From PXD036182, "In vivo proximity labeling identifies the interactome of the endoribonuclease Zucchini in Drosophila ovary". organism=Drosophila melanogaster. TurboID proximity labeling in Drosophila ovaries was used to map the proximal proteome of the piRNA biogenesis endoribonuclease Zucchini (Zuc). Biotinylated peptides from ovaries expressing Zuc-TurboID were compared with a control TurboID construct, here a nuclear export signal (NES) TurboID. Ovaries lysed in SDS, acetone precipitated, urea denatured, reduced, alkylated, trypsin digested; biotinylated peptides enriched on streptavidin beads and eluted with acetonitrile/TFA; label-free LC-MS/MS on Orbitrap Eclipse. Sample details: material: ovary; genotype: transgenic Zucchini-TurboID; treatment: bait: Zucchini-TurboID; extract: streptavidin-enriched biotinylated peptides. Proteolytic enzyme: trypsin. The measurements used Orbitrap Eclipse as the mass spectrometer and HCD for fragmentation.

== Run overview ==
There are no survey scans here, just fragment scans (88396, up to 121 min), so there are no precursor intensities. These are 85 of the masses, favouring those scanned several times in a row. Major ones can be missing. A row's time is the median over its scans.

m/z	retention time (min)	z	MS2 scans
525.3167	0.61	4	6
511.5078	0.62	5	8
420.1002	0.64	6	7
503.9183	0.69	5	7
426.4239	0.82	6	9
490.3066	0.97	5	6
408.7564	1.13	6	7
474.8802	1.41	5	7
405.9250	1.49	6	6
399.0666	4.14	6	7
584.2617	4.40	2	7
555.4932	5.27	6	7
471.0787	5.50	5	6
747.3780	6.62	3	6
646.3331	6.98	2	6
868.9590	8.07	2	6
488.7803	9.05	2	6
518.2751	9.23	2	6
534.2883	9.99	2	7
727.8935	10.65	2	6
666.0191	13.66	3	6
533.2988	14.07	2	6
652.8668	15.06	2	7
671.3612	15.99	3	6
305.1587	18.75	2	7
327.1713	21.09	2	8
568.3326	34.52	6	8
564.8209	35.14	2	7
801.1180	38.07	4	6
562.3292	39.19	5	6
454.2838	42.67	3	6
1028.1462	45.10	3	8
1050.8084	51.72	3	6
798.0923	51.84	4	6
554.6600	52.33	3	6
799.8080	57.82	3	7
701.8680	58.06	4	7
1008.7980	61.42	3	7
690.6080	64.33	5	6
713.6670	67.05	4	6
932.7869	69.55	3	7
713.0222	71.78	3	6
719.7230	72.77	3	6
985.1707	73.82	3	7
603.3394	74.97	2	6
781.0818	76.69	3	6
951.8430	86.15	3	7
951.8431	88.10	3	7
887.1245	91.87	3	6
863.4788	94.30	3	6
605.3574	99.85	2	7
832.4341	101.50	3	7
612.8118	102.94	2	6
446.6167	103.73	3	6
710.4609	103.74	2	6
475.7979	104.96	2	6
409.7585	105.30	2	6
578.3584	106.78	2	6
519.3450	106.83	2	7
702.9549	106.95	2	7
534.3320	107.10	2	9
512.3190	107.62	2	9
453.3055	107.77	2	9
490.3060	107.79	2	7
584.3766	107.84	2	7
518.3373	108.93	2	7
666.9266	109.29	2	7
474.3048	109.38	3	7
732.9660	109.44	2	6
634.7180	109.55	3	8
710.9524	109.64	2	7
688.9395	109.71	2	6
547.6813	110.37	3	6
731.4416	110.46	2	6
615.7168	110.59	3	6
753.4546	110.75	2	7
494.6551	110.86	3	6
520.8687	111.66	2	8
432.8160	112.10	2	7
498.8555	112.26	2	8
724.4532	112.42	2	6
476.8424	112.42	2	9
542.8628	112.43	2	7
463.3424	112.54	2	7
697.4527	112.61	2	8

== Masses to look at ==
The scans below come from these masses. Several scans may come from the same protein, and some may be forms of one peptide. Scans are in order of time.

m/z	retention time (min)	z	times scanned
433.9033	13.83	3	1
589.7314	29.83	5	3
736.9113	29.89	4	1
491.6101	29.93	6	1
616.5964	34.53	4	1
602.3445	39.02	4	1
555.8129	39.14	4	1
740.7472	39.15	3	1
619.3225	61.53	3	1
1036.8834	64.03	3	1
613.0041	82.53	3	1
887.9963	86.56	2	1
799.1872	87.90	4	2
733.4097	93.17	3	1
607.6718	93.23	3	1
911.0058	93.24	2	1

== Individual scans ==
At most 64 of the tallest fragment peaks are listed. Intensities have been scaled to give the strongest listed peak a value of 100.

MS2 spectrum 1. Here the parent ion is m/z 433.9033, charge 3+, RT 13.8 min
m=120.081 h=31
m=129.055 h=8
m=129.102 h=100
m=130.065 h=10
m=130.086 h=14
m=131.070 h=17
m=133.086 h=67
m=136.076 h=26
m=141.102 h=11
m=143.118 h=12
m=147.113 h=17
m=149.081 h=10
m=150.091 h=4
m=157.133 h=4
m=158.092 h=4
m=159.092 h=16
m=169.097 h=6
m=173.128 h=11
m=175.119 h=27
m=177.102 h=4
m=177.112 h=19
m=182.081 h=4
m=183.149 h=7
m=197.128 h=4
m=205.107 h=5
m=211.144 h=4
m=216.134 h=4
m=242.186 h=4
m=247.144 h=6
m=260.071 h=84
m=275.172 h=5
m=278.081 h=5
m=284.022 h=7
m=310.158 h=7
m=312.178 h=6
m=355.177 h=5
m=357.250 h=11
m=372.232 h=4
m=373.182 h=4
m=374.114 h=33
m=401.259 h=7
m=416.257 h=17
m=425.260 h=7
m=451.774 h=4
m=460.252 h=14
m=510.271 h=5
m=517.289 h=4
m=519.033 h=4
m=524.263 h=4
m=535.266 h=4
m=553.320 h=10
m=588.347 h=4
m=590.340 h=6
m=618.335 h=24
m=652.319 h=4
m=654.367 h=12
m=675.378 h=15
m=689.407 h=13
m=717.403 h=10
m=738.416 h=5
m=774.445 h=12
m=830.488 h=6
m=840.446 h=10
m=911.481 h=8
Interpreted peaks:
175.119  y1 +R
312.178  y2 +H
425.260  y3 +I
553.320  y4 +Q
654.367  y5 +T
840.446  y6 +W
911.481  y7 +A
460.252  b4
158.092  y1-NH3
136.076  imm. Y
159.092  imm. W
Possible identities: {"KYPAWTQIHR": "99%"}
Source protein: Gelsolin (Gel, Q07171)

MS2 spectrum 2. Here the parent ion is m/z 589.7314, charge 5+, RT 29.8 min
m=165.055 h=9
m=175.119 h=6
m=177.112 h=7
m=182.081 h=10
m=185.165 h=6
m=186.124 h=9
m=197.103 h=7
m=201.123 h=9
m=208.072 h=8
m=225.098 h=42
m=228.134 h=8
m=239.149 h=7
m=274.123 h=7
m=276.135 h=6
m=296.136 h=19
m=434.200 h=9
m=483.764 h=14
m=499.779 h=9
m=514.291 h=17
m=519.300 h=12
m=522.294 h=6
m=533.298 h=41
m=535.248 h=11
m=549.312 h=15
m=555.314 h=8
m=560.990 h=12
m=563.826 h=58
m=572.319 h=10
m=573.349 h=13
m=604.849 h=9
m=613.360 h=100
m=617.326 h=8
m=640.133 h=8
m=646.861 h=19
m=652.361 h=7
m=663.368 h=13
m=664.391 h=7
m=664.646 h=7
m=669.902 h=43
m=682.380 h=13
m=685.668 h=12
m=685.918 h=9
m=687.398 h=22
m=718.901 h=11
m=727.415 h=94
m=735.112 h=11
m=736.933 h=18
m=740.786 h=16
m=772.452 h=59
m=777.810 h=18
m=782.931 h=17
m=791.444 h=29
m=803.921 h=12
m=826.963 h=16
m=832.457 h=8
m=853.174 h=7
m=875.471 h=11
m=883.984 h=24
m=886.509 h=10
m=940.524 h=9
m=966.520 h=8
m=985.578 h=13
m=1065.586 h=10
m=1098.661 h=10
Interpreted peaks:
514.291  y9++
563.826  y10++ +V
613.360  y11++ +V
669.902  y12++ +I
727.415  y13++ +D
791.444  y14++ +Q
826.963  y15++ +A
883.984  y16++ +N
940.524  y17++ +L
274.123  b2 +IC(+57.02)
652.361  b5 +HKI
966.520  b8 +SIN
483.764  b8++
1065.586  b9 +V
533.298  b9++
646.861  b11++ +LN
682.380  b12++ +A
803.921  b14++ +QD
555.314  y10-NH3++
604.849  y11-NH3++
718.901  y13-NH3++
782.931  y14-NH3++
875.471  y16-NH3++
201.123  IS internal
228.134  IN internal
Possible identities: {"IC(+57.02)HKISINVLNAQDIVVAGRSRQPQK": "90%"}
Source protein: Vitellogenin receptor Yl (yl, P98163)
Probably co-isolated: SHAVFQIVLRPQGSTK (3+, m/z 590.00): b2 225.098, b3 296.136, y6 617.326, y8 886.509, y9 985.578, y10 1098.661

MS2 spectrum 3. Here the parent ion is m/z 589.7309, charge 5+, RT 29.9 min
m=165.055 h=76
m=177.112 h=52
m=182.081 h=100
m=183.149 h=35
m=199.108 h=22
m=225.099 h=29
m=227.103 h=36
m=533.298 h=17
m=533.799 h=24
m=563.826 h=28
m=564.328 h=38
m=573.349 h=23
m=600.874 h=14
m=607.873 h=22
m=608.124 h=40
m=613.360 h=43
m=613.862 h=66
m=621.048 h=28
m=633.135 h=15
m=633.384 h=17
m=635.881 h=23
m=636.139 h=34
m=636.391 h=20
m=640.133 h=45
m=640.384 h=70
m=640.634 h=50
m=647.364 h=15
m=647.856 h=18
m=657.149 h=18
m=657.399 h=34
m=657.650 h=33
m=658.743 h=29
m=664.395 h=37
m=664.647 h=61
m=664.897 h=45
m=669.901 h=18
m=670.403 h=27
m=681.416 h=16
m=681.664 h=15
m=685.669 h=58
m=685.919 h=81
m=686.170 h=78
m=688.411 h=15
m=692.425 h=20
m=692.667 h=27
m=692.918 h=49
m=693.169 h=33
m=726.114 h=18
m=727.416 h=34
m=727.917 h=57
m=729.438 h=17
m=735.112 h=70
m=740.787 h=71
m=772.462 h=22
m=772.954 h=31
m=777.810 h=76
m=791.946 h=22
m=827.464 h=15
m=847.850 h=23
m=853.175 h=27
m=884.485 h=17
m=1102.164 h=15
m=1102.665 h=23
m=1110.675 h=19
The same precursor as scan 2 and at about the same time. Recurring here: that scan's b9++, y10++, y11++, y12++ and y13++.
Interpreted peaks:
563.826  y10++
613.360  y11++ +V
669.901  y12++ +I
727.416  y13++ +D
533.298  b9++
564.328  y10++ isotope
670.403  y12++ isotope
727.917  y13++ isotope
Possible identities: {"IC(+57.02)HKISINVLNAQDIVVAGRSRQPQK": "60%"}
Source protein: Vitellogenin receptor Yl (yl, P98163), if the peptide is right

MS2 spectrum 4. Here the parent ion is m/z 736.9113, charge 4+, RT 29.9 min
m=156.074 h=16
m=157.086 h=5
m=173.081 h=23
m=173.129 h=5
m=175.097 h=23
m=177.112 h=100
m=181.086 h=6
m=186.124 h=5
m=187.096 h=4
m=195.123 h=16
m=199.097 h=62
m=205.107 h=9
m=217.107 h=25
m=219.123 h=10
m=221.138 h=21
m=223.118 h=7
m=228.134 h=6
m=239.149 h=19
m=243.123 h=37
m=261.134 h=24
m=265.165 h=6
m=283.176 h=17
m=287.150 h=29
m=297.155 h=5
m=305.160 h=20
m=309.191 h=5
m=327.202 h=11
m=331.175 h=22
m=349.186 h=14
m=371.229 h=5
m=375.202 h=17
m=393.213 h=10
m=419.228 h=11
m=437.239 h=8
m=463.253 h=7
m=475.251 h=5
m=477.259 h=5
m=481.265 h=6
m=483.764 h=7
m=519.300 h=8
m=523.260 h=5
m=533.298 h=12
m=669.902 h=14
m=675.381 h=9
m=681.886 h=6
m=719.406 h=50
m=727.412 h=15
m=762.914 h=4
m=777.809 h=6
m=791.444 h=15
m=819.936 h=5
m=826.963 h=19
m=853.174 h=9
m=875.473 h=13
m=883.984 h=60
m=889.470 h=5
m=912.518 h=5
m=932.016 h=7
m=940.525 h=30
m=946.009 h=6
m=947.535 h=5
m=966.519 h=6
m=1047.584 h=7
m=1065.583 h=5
Same neutral mass as scan 2, at another charge and at about the same time. The peaks in common include scan 2's b9, b9++, y12++, y13++, y14++, y15++, y16++ and y17++.
Interpreted peaks:
669.902  y12++
727.412  y13++ +D
791.444  y14++ +Q
826.963  y15++ +A
883.984  y16++ +N
940.525  y17++ +L
966.519  b8
483.764  b8++
1065.583  b9 +V
533.298  b9++
875.473  y16-NH3++
932.016  y17-NH3++
261.134  b4-H2O++
475.251  b8-NH3++
1047.584  b9-H2O
228.134  VAG internal
327.202  INV internal
Possible identities: {"IC(+57.02)HKISINVLNAQDIVVAGRSRQPQK": "90%"}
Source protein: Vitellogenin receptor Yl (yl, P98163)

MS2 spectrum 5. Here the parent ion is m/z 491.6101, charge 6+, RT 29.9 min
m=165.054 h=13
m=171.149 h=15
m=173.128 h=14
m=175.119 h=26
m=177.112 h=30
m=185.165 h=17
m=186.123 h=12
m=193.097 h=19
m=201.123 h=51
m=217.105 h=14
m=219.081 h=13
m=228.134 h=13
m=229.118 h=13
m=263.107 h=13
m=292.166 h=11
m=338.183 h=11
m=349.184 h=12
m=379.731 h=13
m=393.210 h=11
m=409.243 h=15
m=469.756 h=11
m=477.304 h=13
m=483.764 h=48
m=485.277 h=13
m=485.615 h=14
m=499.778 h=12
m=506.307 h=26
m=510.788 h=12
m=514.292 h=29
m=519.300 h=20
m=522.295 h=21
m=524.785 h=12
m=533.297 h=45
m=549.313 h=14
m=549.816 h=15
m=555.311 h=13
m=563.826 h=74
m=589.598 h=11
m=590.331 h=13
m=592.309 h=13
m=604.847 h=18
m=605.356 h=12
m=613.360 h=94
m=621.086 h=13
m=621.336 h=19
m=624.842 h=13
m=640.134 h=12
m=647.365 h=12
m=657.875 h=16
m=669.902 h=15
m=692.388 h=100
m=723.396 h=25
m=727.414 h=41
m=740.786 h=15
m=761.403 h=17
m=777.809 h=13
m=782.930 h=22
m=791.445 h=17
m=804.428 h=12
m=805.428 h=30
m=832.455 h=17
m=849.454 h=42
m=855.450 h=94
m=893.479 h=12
Same neutral mass as scan 4, in a different charge state and at about the same time. Shared peaks include that scan's b8++, b9++, y12++, y13++ and y14++.
Interpreted peaks:
514.292  y9++
563.826  y10++ +V
613.360  y11++ +V
409.243  y11+++
669.902  y12++ +I
727.414  y13++ +D
485.277  y13+++
791.445  y14++ +Q
483.764  b8++
533.297  b9++ +V
555.311  y10-NH3++
604.847  y11-NH3++
782.930  y14-NH3++
524.785  b9-NH3++
228.134  VAG internal
485.615  y13+++ isotope
Possible identities: {"IC(+57.02)HKISINVLNAQDIVVAGRSRQPQK": "90%"}
Source protein: Vitellogenin receptor Yl (yl, P98163)

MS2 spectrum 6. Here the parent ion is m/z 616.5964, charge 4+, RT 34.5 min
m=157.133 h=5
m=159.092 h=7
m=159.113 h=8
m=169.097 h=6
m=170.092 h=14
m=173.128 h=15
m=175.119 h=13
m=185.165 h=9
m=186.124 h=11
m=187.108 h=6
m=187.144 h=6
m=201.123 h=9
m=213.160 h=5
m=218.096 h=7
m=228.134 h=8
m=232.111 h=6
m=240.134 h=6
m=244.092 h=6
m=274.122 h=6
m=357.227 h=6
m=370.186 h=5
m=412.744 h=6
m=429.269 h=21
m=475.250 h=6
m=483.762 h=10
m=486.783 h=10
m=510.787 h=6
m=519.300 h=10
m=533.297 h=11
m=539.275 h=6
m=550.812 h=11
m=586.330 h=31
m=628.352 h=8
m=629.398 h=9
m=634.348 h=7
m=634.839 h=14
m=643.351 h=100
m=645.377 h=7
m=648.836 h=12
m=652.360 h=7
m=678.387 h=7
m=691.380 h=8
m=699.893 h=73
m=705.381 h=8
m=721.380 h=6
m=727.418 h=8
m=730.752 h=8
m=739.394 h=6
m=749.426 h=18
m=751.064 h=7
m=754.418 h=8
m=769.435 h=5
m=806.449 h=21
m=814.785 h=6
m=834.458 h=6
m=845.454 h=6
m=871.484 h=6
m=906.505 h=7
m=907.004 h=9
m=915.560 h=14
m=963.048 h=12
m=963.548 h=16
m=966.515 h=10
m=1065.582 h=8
Against scan 4, this peptide measures about 481.26 Da lighter. The peaks in common include scan 4's b8, b8++, b9 and b9++. Moved by the same mass, divided by the ion's charge: that scan's y12++ to 429.269 (y8++ here), y13++ to 486.783 (y9++ here), y14++ to 550.812 (y10++ here), y15++ to 586.330 (y11++ here), y16++ to 643.351 (y12++ here).
Interpreted peaks:
175.119  y1 +R
645.377  y6
429.269  y8++ +IV
486.783  y9++ +D
550.812  y10++ +Q
586.330  y11++ +A
643.351  y12++ +N
699.893  y13++ +L
749.426  y14++ +V
806.449  y15++ +N
906.505  y17++ +SI
963.048  y18++ +I
730.752  y20+++ +HK
274.122  b2 +IC(+57.02)
539.275  b4 +HK
652.360  b5 +I
739.394  b6 +S
966.515  b8 +IN
483.762  b8++
1065.582  b9 +V
533.297  b9++
628.352  y6-NH3
727.418  y7-NH3
634.839  y12-NH3++
691.380  y13-NH3++
634.348  b5-H2O
721.380  b6-H2O
834.458  b7-H2O
475.250  b8-NH3++
173.128  IS-CO internal
185.165  VL-CO internal
201.123  IS internal
213.160  VL internal
228.134  IN internal
244.092  QD internal
907.004  y17++ isotope
963.548  y18++ isotope
Possible identities: {"IC(+57.02)HKISINVLNAQDIVVAGRSR": "99%"}
Source protein: Vitellogenin receptor Yl (yl, P98163)

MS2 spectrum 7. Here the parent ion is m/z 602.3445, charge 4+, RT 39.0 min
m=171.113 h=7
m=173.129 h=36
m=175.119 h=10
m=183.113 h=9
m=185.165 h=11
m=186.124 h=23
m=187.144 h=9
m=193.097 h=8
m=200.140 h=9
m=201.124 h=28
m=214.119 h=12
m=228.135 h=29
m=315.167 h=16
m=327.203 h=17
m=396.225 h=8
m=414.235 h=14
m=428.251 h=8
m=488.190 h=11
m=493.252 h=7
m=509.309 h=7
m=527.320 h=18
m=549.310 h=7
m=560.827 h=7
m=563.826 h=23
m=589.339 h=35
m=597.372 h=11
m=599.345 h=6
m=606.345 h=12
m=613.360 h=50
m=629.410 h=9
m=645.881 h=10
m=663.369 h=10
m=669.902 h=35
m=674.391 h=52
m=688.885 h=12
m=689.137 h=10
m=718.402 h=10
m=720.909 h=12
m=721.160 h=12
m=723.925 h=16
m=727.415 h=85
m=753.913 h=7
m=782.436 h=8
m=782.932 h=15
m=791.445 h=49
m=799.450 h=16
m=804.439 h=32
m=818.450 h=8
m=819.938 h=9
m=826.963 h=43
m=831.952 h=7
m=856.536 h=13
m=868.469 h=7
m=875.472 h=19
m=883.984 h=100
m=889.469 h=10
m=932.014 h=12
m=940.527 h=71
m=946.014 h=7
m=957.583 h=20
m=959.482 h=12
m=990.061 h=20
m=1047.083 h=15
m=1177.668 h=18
Relative to scan 4, this peptide measures about 538.27 Da lighter. Shared peaks include that scan's y12++, y13++, y14++, y15++, y16++ and y17++. Moved by the same mass: scan 4's b8 to 428.251 (b4 here), b9 to 527.320 (b5 here).
Interpreted peaks:
563.826  y10++
613.360  y11++ +V
669.902  y12++ +I
727.415  y13++ +D
791.445  y14++ +Q
826.963  y15++ +A
883.984  y16++ +N
940.527  y17++ +L
990.061  y18++ +V
1047.083  y19++ +N
201.124  b2 +IS
428.251  b4 +IN
527.320  b5 +V
782.436  y14-H2O++
782.932  y14-NH3++
818.450  y15-NH3++
875.472  y16-NH3++
932.014  y17-NH3++
183.113  b2-H2O
509.309  b5-H2O
173.129  a2
171.113  VA internal
186.124  NV-CO internal
200.140  IN-CO internal
214.119  NV internal
228.135  IN internal
315.167  SIN internal
327.203  INV internal
414.235  SINV internal
Possible identities: {"ISINVLNAQDIVVAGRSRQPQK": "99%"}
Source protein: Vitellogenin receptor Yl (yl, P98163)

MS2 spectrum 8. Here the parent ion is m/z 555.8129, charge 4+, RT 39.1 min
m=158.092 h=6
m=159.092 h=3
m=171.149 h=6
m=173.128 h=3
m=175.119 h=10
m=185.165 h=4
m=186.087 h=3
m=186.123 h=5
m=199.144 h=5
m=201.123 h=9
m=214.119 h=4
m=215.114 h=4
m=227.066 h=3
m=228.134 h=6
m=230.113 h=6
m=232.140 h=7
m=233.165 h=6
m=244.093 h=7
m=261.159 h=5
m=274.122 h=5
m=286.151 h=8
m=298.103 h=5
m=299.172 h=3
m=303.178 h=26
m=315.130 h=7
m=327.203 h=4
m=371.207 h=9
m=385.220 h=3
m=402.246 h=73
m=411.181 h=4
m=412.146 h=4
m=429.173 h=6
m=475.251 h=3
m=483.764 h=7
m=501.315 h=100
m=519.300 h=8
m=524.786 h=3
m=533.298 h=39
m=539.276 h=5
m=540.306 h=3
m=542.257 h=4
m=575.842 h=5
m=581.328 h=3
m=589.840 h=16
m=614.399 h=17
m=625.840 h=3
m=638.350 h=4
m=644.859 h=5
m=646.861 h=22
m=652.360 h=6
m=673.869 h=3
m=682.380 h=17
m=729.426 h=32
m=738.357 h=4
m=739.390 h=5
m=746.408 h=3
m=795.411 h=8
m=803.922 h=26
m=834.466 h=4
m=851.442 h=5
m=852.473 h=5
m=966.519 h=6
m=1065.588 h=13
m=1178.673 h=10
Against scan 6, this peptide measures about 243.13 Da lighter. Shared peaks include scan 6's b4, b5, b6, b8, b8++, b9, b9++ and y1. Shifted by that mass: that scan's y6 to 402.246 (y4 here).
Interpreted peaks:
175.119  y1 +R
232.140  y2 +G
303.178  y3 +A
402.246  y4 +V
501.315  y5 +V
614.399  y6 +I
729.426  y7 +D
274.122  b2 +IC(+57.02)
411.181  b3 +H
539.276  b4 +K
652.360  b5 +I
739.390  b6 +S
852.473  b7 +I
966.519  b8 +N
483.764  b8++
1065.588  b9 +V
533.298  b9++
1178.673  b10 +L
589.840  b10++
646.861  b11++ +N
682.380  b12++ +A
746.408  b13++ +Q
803.922  b14++ +D
158.092  y1-NH3
215.114  y2-NH3
286.151  y3-NH3
385.220  y4-NH3
834.466  b7-H2O
475.251  b8-NH3++
524.786  b9-NH3++
581.328  b10-NH3++
638.350  b11-NH3++
673.869  b12-NH3++
795.411  b14-NH3++
171.149  VV-CO internal
173.128  IS-CO internal
186.087  NA internal
186.123  NV-CO internal
199.144  VV internal
201.123  IS internal
214.119  NV internal
228.134  IN internal
244.093  QD internal
299.172  LNA internal
315.130  AQD internal
327.203  INV internal
429.173  NAQD internal
Possible identities: {"IC(+57.02)HKISINVLNAQDIVVAGR": "99%"}
Source protein: Vitellogenin receptor Yl (yl, P98163)

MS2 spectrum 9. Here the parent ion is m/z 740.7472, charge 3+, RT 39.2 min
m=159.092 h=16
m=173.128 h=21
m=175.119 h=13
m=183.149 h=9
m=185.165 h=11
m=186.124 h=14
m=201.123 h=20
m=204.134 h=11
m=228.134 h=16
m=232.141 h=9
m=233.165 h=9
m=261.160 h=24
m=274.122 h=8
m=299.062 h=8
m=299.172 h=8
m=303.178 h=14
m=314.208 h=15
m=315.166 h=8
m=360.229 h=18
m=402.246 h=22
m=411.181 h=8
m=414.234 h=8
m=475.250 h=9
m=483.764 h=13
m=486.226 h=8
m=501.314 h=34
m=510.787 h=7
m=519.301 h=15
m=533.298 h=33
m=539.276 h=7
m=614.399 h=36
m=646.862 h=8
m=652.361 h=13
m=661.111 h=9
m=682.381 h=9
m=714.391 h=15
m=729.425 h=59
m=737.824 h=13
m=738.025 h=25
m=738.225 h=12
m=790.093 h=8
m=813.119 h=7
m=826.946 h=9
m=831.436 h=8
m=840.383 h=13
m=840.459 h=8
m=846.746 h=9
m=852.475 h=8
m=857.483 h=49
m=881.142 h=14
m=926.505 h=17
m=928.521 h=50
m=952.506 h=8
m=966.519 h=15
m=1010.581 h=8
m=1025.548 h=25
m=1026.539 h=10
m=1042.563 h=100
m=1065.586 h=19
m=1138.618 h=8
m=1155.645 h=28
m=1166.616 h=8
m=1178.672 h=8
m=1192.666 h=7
The same neutral mass as scan 8, in a different charge state and at about the same time. Shared peaks include that scan's b12++, y1, y2, y3, y4, y5, y6 and y7.
Interpreted peaks:
175.119  y1 +R
232.141  y2 +G
303.178  y3 +A
402.246  y4 +V
501.314  y5 +V
614.399  y6 +I
729.425  y7 +D
857.483  y8 +Q
928.521  y9 +A
1042.563  y10 +N
1155.645  y11 +L
274.122  b2 +IC(+57.02)
411.181  b3 +H
539.276  b4 +K
652.361  b5 +I
852.475  b7 +SI
966.519  b8 +N
483.764  b8++
1065.586  b9 +V
533.298  b9++
1178.672  b10 +L
646.862  b11++ +N
682.381  b12++ +A
840.459  y8-NH3
1138.618  y11-NH3
475.250  b8-NH3++
173.128  IS-CO internal
201.123  IS internal
228.134  IN internal
299.172  LNA internal
314.208  ISI internal
315.166  SIN internal
414.234  SINV internal
Possible identities: {"IC(+57.02)HKISINVLNAQDIVVAGR": "99%"}
Source protein: Vitellogenin receptor Yl (yl, P98163)

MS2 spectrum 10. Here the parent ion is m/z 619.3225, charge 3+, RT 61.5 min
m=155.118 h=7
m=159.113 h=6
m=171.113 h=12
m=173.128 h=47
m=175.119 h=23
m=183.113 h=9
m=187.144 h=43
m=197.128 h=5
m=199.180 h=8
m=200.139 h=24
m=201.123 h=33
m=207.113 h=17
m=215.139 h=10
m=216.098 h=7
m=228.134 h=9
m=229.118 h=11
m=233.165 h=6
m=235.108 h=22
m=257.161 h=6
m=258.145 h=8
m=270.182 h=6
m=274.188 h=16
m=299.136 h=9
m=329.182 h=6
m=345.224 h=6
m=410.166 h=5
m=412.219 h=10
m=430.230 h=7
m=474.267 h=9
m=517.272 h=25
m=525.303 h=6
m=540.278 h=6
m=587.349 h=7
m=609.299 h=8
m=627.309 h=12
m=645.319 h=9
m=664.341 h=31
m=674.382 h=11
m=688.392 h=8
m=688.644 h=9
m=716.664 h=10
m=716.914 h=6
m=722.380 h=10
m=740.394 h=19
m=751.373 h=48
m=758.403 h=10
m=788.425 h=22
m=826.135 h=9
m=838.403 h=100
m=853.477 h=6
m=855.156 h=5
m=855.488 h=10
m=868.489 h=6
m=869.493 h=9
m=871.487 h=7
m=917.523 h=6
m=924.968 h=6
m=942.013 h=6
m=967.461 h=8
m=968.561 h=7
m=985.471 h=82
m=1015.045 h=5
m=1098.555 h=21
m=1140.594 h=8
Interpreted peaks:
175.119  y1 +R
274.188  y2 +V
517.272  y4 +NE
664.341  y5 +F
751.373  y6 +S
838.403  y7 +S
985.471  y8 +F
1098.555  y9 +L
201.123  b2 +SL
329.182  b3 +Q
645.319  b7
758.403  b8 +L
871.487  b9 +L
257.161  y2-NH3
967.461  y8-H2O
183.113  b2-H2O
627.309  b7-H2O
740.394  b8-H2O
853.477  b9-H2O
173.128  a2
187.144  TL-CO internal
197.128  TL-H2O internal
207.113  FS-CO internal
215.139  TL internal
216.098  QS internal
229.118  EV internal
235.108  FS internal
Possible identities: {"SLQSGATLLFSSFNEVR": "99%"}
Source protein: Vitellogenin receptor Yl (yl, P98163)

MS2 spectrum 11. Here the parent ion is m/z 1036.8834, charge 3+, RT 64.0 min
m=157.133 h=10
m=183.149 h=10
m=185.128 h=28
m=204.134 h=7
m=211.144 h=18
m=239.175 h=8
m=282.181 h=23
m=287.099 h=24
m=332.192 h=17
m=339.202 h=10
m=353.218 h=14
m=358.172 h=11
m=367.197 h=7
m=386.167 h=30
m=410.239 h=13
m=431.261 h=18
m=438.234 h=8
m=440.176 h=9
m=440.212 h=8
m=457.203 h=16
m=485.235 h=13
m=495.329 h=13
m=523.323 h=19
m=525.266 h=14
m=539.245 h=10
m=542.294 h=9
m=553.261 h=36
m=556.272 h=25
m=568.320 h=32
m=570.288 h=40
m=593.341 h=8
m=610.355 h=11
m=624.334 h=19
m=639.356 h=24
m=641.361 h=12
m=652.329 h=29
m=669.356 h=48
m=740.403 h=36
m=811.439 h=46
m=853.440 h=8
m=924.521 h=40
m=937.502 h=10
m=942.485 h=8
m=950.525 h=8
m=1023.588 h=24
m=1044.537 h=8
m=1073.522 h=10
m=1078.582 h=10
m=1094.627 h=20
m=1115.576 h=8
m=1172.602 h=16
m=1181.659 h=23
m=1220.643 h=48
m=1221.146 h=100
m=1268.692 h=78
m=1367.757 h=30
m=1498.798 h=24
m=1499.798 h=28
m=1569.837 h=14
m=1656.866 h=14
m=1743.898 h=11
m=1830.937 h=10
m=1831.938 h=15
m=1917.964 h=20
Interpreted peaks:
204.134  y2 +GK
332.192  y3 +Q
431.261  y4 +V
568.320  y5 +H
639.356  y6 +A
740.403  y7 +T
811.439  y8 +A
924.521  y9 +L
1023.588  y10 +V
1094.627  y11 +A
1181.659  y12 +S
1268.692  y13 +S
1367.757  y14 +V
1498.798  y15 +M
1569.837  y16 +A
1656.866  y17 +S
1743.898  y18 +S
1830.937  y19 +S
1917.964  y20 +S
1044.537  y22++ +GL
1115.576  y24++ +AA
1220.643  y26++ +PL
942.485  y30+++
185.128  b2 +IA
570.288  b6
669.356  b7 +V
950.525  b10 +PLA
1078.582  b12 +AG
438.234  b5-H2O
553.261  b6-NH3
652.329  b7-NH3
157.133  a2
542.294  a6
641.361  a7
183.149  PL-CO internal
211.144  PL internal
282.181  PLA internal
287.099  DGN internal
353.218  PLAA internal
386.167  VDGN internal
410.239  PLAAG internal
523.323  PLAAGL internal
1221.146  y26++ isotope
1499.798  y15 isotope
1831.938  y19 isotope
Possible identities: {"IAVDGNVPLAAGLSSSSAMVSSAVLATAHVQGK": "99%"}
Source protein: GH11113p (Galk, Q95U34)

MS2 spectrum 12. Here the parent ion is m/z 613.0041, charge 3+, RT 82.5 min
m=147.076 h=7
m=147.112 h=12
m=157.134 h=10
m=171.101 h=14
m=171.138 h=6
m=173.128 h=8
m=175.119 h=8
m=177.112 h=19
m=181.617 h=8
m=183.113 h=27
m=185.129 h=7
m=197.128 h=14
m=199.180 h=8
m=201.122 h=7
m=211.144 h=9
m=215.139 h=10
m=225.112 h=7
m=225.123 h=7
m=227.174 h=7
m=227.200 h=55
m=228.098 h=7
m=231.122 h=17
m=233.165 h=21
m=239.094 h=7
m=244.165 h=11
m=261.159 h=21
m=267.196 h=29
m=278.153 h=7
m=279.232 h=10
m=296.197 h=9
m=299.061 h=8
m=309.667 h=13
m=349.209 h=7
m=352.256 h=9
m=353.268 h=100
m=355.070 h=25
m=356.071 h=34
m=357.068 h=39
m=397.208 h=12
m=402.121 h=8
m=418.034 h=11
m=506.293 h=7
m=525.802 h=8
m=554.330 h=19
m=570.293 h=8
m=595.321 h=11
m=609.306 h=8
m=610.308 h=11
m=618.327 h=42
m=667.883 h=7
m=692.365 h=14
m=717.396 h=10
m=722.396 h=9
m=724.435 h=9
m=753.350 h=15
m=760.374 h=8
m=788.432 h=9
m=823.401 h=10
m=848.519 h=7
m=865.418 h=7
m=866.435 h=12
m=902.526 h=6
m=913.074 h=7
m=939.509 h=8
Interpreted peaks:
147.112  y1 +K
618.327  y5
309.667  y5++
717.396  y6 +V
788.432  y7 +A
692.365  b7
823.401  b8 +M
554.330  y5-CH4SO
724.435  y7-CH4SO
228.098  b3-H2O
147.076  a2
Possible identities: {"SSAYVIAMLLAVPLM(+15.99)NK": "90%"}
Source protein: GH08173p (AC, Q0E8E1)

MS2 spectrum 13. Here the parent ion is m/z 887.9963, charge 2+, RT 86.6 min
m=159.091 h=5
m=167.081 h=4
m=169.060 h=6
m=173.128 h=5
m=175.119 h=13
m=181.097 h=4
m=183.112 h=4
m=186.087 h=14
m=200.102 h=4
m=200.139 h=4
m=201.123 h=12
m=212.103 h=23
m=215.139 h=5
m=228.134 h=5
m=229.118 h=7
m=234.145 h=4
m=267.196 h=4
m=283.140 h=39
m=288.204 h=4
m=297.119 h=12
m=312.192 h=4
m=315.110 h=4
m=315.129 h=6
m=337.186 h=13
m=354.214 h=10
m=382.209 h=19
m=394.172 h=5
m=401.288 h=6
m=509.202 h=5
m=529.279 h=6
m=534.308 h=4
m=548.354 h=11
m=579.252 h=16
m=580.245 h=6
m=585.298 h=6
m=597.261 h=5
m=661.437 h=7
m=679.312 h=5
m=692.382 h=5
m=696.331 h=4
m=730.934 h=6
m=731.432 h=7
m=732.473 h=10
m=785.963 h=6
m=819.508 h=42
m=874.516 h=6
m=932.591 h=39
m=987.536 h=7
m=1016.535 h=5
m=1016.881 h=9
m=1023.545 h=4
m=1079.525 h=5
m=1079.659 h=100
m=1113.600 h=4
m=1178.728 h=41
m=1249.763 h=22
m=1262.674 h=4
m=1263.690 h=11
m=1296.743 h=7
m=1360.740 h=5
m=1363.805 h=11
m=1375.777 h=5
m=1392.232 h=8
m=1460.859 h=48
Interpreted peaks:
175.119  y1 +R
288.204  y2 +I
401.288  y3 +L
548.354  y4 +F
661.437  y5 +L
732.473  y6 +A
819.508  y7 +S
932.591  y8 +I
1079.659  y9 +F
1178.728  y10 +V
1249.763  y11 +A
1363.805  y12 +N
1460.859  y13 +P
730.934  y13++
315.129  b3 +EGQ
597.261  b6 +PNA
696.331  b7 +V
785.963  y14-H2O++
169.060  b2-H2O
297.119  b3-H2O
394.172  b4-H2O
509.202  b5-NH3
579.252  b6-H2O
173.128  IS-CO internal
183.112  IS-H2O internal
186.087  GQ internal
201.123  IS internal
212.103  PN internal
283.140  GQP internal
382.209  PNAV internal
529.279  PNAVF internal
731.432  y13++ isotope
Possible identities: {"EGQPNAVFISALFLIR": "99%"}
Source protein: Cerebral cavernous malformation 3 (Ccm3, Q9VF70)

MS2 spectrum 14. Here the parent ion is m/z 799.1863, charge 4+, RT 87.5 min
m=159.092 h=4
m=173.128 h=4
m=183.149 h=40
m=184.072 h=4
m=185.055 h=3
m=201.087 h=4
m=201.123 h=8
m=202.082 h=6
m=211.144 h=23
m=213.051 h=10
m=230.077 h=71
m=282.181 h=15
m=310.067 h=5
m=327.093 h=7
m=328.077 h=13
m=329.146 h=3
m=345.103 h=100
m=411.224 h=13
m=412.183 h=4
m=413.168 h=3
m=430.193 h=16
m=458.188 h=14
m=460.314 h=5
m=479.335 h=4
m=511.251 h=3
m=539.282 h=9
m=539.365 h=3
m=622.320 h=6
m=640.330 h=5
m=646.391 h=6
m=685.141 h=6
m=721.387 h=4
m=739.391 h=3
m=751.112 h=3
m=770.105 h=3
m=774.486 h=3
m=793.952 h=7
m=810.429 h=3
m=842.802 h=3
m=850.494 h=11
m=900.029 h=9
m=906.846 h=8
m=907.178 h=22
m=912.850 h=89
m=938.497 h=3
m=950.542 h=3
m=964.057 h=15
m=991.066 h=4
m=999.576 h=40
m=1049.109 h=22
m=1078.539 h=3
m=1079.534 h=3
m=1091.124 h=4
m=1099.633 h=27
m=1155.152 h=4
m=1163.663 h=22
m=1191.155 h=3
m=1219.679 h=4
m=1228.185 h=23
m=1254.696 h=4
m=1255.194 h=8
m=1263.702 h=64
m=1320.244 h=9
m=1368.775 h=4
Interpreted peaks:
460.314  y4
646.391  y5 +W
774.486  y6 +K
793.952  y13++
850.494  y14++ +L
900.029  y15++ +V
964.057  y16++ +Q
999.576  y17++ +A
1049.109  y18++ +V
1099.633  y19++ +T
1163.663  y20++ +Q
1228.185  y21++ +E
1263.702  y22++ +A
842.802  y22+++
1320.244  y23++ +I
1368.775  y24++ +P
912.850  y24+++
950.542  y25+++ +I
230.077  b2 +ND
345.103  b3 +D
458.188  b4 +I
991.066  y17-NH3++
1091.124  y19-NH3++
1155.152  y20-NH3++
1219.679  y21-NH3++
1254.696  y22-H2O++
1255.194  y22-NH3++
213.051  b2-NH3
327.093  b3-H2O
328.077  b3-NH3
202.082  a2
430.193  a4
173.128  TV-CO internal
183.149  IP-CO internal
201.087  AE internal
201.123  TV internal
211.144  IP internal
282.181  PIA internal
329.146  AEQ internal
411.224  PIAE internal
539.282  PIAEQ internal
640.330  PIAEQT internal
159.092  imm. W
Possible identities: {"NDDIPIAEQTVAQVLQSAREQLKWSILK": "99%"}
Source protein: Coatomer subunit zeta (zetaCOP-RA, D2NUJ2)

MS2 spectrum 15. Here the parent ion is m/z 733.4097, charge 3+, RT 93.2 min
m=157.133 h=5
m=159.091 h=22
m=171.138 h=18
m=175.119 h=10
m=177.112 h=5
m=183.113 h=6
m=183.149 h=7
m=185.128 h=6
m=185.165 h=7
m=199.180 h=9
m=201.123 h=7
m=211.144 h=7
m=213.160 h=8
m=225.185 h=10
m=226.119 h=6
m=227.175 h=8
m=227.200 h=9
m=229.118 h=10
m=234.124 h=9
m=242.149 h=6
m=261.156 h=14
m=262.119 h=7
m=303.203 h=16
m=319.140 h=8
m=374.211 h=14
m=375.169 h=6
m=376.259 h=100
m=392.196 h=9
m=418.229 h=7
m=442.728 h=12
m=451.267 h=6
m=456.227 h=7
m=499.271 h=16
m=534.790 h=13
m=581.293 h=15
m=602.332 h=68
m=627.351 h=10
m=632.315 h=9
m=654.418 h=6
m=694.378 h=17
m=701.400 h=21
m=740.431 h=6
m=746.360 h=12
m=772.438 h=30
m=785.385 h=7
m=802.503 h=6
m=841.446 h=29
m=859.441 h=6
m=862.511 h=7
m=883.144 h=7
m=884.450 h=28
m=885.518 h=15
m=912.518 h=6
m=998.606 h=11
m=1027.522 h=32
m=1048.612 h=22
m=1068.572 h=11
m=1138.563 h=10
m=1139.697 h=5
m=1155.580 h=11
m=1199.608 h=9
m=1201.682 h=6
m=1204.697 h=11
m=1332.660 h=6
Interpreted peaks:
261.156  y2 +NK
392.196  y3 +M
602.332  y5 +PL
701.400  y6 +V
772.438  y7 +A
885.518  y8 +L
998.606  y9 +L
785.385  b7
884.450  b8 +V
442.728  b8++
499.271  b9++ +I
1068.572  b10 +A
534.790  b10++
1199.608  b11 +M
375.169  y3-NH3
456.227  PLMN internal
Possible identities: {"TFKSSAYVIAMLLAVPLMNK at M+1": "99%"}
Source protein: GH08173p (AC, Q0E8E1)

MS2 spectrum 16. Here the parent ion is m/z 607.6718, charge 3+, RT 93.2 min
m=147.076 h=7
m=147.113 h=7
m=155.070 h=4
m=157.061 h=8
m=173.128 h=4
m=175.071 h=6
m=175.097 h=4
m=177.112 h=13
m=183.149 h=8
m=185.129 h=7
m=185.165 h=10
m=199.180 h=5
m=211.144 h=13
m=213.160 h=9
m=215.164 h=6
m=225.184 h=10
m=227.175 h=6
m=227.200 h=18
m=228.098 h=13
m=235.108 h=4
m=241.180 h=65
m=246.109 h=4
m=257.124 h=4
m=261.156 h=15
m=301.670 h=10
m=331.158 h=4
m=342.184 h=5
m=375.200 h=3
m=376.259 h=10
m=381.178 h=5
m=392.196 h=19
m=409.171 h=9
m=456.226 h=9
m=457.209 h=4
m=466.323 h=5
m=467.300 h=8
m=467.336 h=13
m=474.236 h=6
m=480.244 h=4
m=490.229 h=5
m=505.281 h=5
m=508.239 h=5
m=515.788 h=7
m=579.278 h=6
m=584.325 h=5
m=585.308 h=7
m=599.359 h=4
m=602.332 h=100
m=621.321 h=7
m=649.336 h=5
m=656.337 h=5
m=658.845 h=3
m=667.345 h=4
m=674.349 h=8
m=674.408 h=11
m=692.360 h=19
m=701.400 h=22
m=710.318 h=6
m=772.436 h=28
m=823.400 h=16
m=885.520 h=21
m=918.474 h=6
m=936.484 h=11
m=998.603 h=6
Relative to scan 12, the neutral mass is about 16.00 Da lighter. The peaks in common include scan 12's b7, b8 and y1. Moved by the same mass, divided by the ion's charge: scan 12's y5 to 602.332, y5++ to 301.670, y6 to 701.400, y7 to 772.436.
Interpreted peaks:
147.113  y1 +K
261.156  y2 +N
392.196  y3 +M
505.281  y4 +L
602.332  y5 +P
301.670  y5++
701.400  y6 +V
772.436  y7 +A
885.520  y8 +L
998.603  y9 +L
175.071  b2 +SS
246.109  b3 +A
409.171  b4 +Y
508.239  b5 +V
621.321  b6 +I
692.360  b7 +A
823.400  b8 +M
936.484  b9 +L
585.308  y5-NH3
157.061  b2-H2O
228.098  b3-H2O
490.229  b5-H2O
674.349  b7-H2O
918.474  b9-H2O
147.076  a2
381.178  a4
480.244  a5
183.149  PL-CO internal
185.129  IA internal
185.165  VI-CO internal
199.180  LL-CO internal
211.144  PL internal
213.160  VI internal
227.175  LL internal
235.108  AY internal
342.184  PLM internal
456.226  PLMN internal
Possible identities: {"SSAYVIAMLLAVPLMNK": "99%"}
Source protein: GH08173p (AC, Q0E8E1)

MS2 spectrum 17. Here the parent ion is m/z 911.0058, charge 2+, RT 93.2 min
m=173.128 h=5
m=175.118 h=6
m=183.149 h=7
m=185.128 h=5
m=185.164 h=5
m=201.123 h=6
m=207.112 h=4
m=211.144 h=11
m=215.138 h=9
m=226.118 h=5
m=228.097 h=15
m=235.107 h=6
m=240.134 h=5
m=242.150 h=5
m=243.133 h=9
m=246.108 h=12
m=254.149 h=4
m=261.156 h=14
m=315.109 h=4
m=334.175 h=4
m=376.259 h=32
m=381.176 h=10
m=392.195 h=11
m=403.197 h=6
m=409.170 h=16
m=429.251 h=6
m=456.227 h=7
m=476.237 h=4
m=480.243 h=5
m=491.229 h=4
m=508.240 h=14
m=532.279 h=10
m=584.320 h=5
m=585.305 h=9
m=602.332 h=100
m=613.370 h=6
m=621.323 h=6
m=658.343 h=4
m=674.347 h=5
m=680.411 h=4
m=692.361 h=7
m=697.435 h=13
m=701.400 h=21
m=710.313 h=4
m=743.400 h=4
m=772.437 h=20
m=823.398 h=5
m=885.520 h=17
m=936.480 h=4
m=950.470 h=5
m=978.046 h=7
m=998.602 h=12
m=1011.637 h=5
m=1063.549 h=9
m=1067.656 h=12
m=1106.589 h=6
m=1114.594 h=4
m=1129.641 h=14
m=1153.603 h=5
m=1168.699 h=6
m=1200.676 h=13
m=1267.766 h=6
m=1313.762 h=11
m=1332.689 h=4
The same neutral mass as scan 16, in a different charge state and at about the same time. Shared peaks include that scan's b9, y2, y3, y5, y6, y7, y8 and y9.
Interpreted peaks:
261.156  y2 +NK
392.195  y3 +M
602.332  y5 +PL
701.400  y6 +V
772.437  y7 +A
885.520  y8 +L
998.602  y9 +L
1129.641  y10 +M
1200.676  y11 +A
1313.762  y12 +I
246.108  b3 +SSA
409.170  b4 +Y
508.240  b5 +V
621.323  b6 +I
692.361  b7 +A
823.398  b8 +M
936.480  b9 +L
585.305  y5-NH3
228.097  b3-H2O
674.347  b7-H2O
381.176  a4
480.243  a5
183.149  PL-CO internal
185.128  IA internal
207.112  AY-CO internal
211.144  PL internal
235.107  AY internal
334.175  AYV internal
429.251  IAML internal
456.227  PLMN internal
Possible identities: {"SSAYVIAMLLAVPLMNK": "99%"}
Source protein: GH08173p (AC, Q0E8E1)

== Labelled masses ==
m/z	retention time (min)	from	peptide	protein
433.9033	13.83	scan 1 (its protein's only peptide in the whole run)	KYPAWTQIHR	Gel (rests on one peptide)
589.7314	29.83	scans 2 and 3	IC(+57.02)HKISINVLNAQDIVVAGRSRQPQK	yl
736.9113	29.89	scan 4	IC(+57.02)HKISINVLNAQDIVVAGRSRQPQK	yl
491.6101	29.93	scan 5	IC(+57.02)HKISINVLNAQDIVVAGRSRQPQK	yl
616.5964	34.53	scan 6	IC(+57.02)HKISINVLNAQDIVVAGRSR	yl
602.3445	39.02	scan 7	ISINVLNAQDIVVAGRSRQPQK	yl
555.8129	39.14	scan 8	IC(+57.02)HKISINVLNAQDIVVAGR	yl
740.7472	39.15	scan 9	IC(+57.02)HKISINVLNAQDIVVAGR	yl
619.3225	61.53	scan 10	SLQSGATLLFSSFNEVR	yl
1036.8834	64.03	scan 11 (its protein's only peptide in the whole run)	IAVDGNVPLAAGLSSSSAMVSSAVLATAHVQGK	Galk (rests on one peptide)
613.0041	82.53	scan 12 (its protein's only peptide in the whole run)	SSAYVIAMLLAVPLM(+15.99)NK	GH08173p (Q0E8E1) (rests on one peptide)
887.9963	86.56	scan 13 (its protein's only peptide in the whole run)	EGQPNAVFISALFLIR	Ccm3 (rests on one peptide)
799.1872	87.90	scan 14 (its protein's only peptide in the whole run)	NDDIPIAEQTVAQVLQSAREQLKWSILK	zetaCOP-RA (rests on one peptide)
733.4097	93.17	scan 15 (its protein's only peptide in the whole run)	TFKSSAYVIAMLLAVPLMNK at M+1	GH08173p (Q0E8E1) (rests on one peptide)
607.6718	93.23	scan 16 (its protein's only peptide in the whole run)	SSAYVIAMLLAVPLMNK	GH08173p (Q0E8E1) (rests on one peptide)
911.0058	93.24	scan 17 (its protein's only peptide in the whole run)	SSAYVIAMLLAVPLMNK	GH08173p (Q0E8E1) (rests on one peptide)

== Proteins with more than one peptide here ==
- Scans 2, 4, 5, 6, 7, 8, 9 and 10: 5 peptides of Vitellogenin receptor Yl (yl, P98163). These scans cover residues 1458-1474 and 1708-1733 of its 1984 residues. Scan 3 may belong here too.
- Scans 12, 15, 16 and 17: 2 peptides of GH08173p (AC, Q0E8E1). These scans cover residues 357-376 of its 533 residues.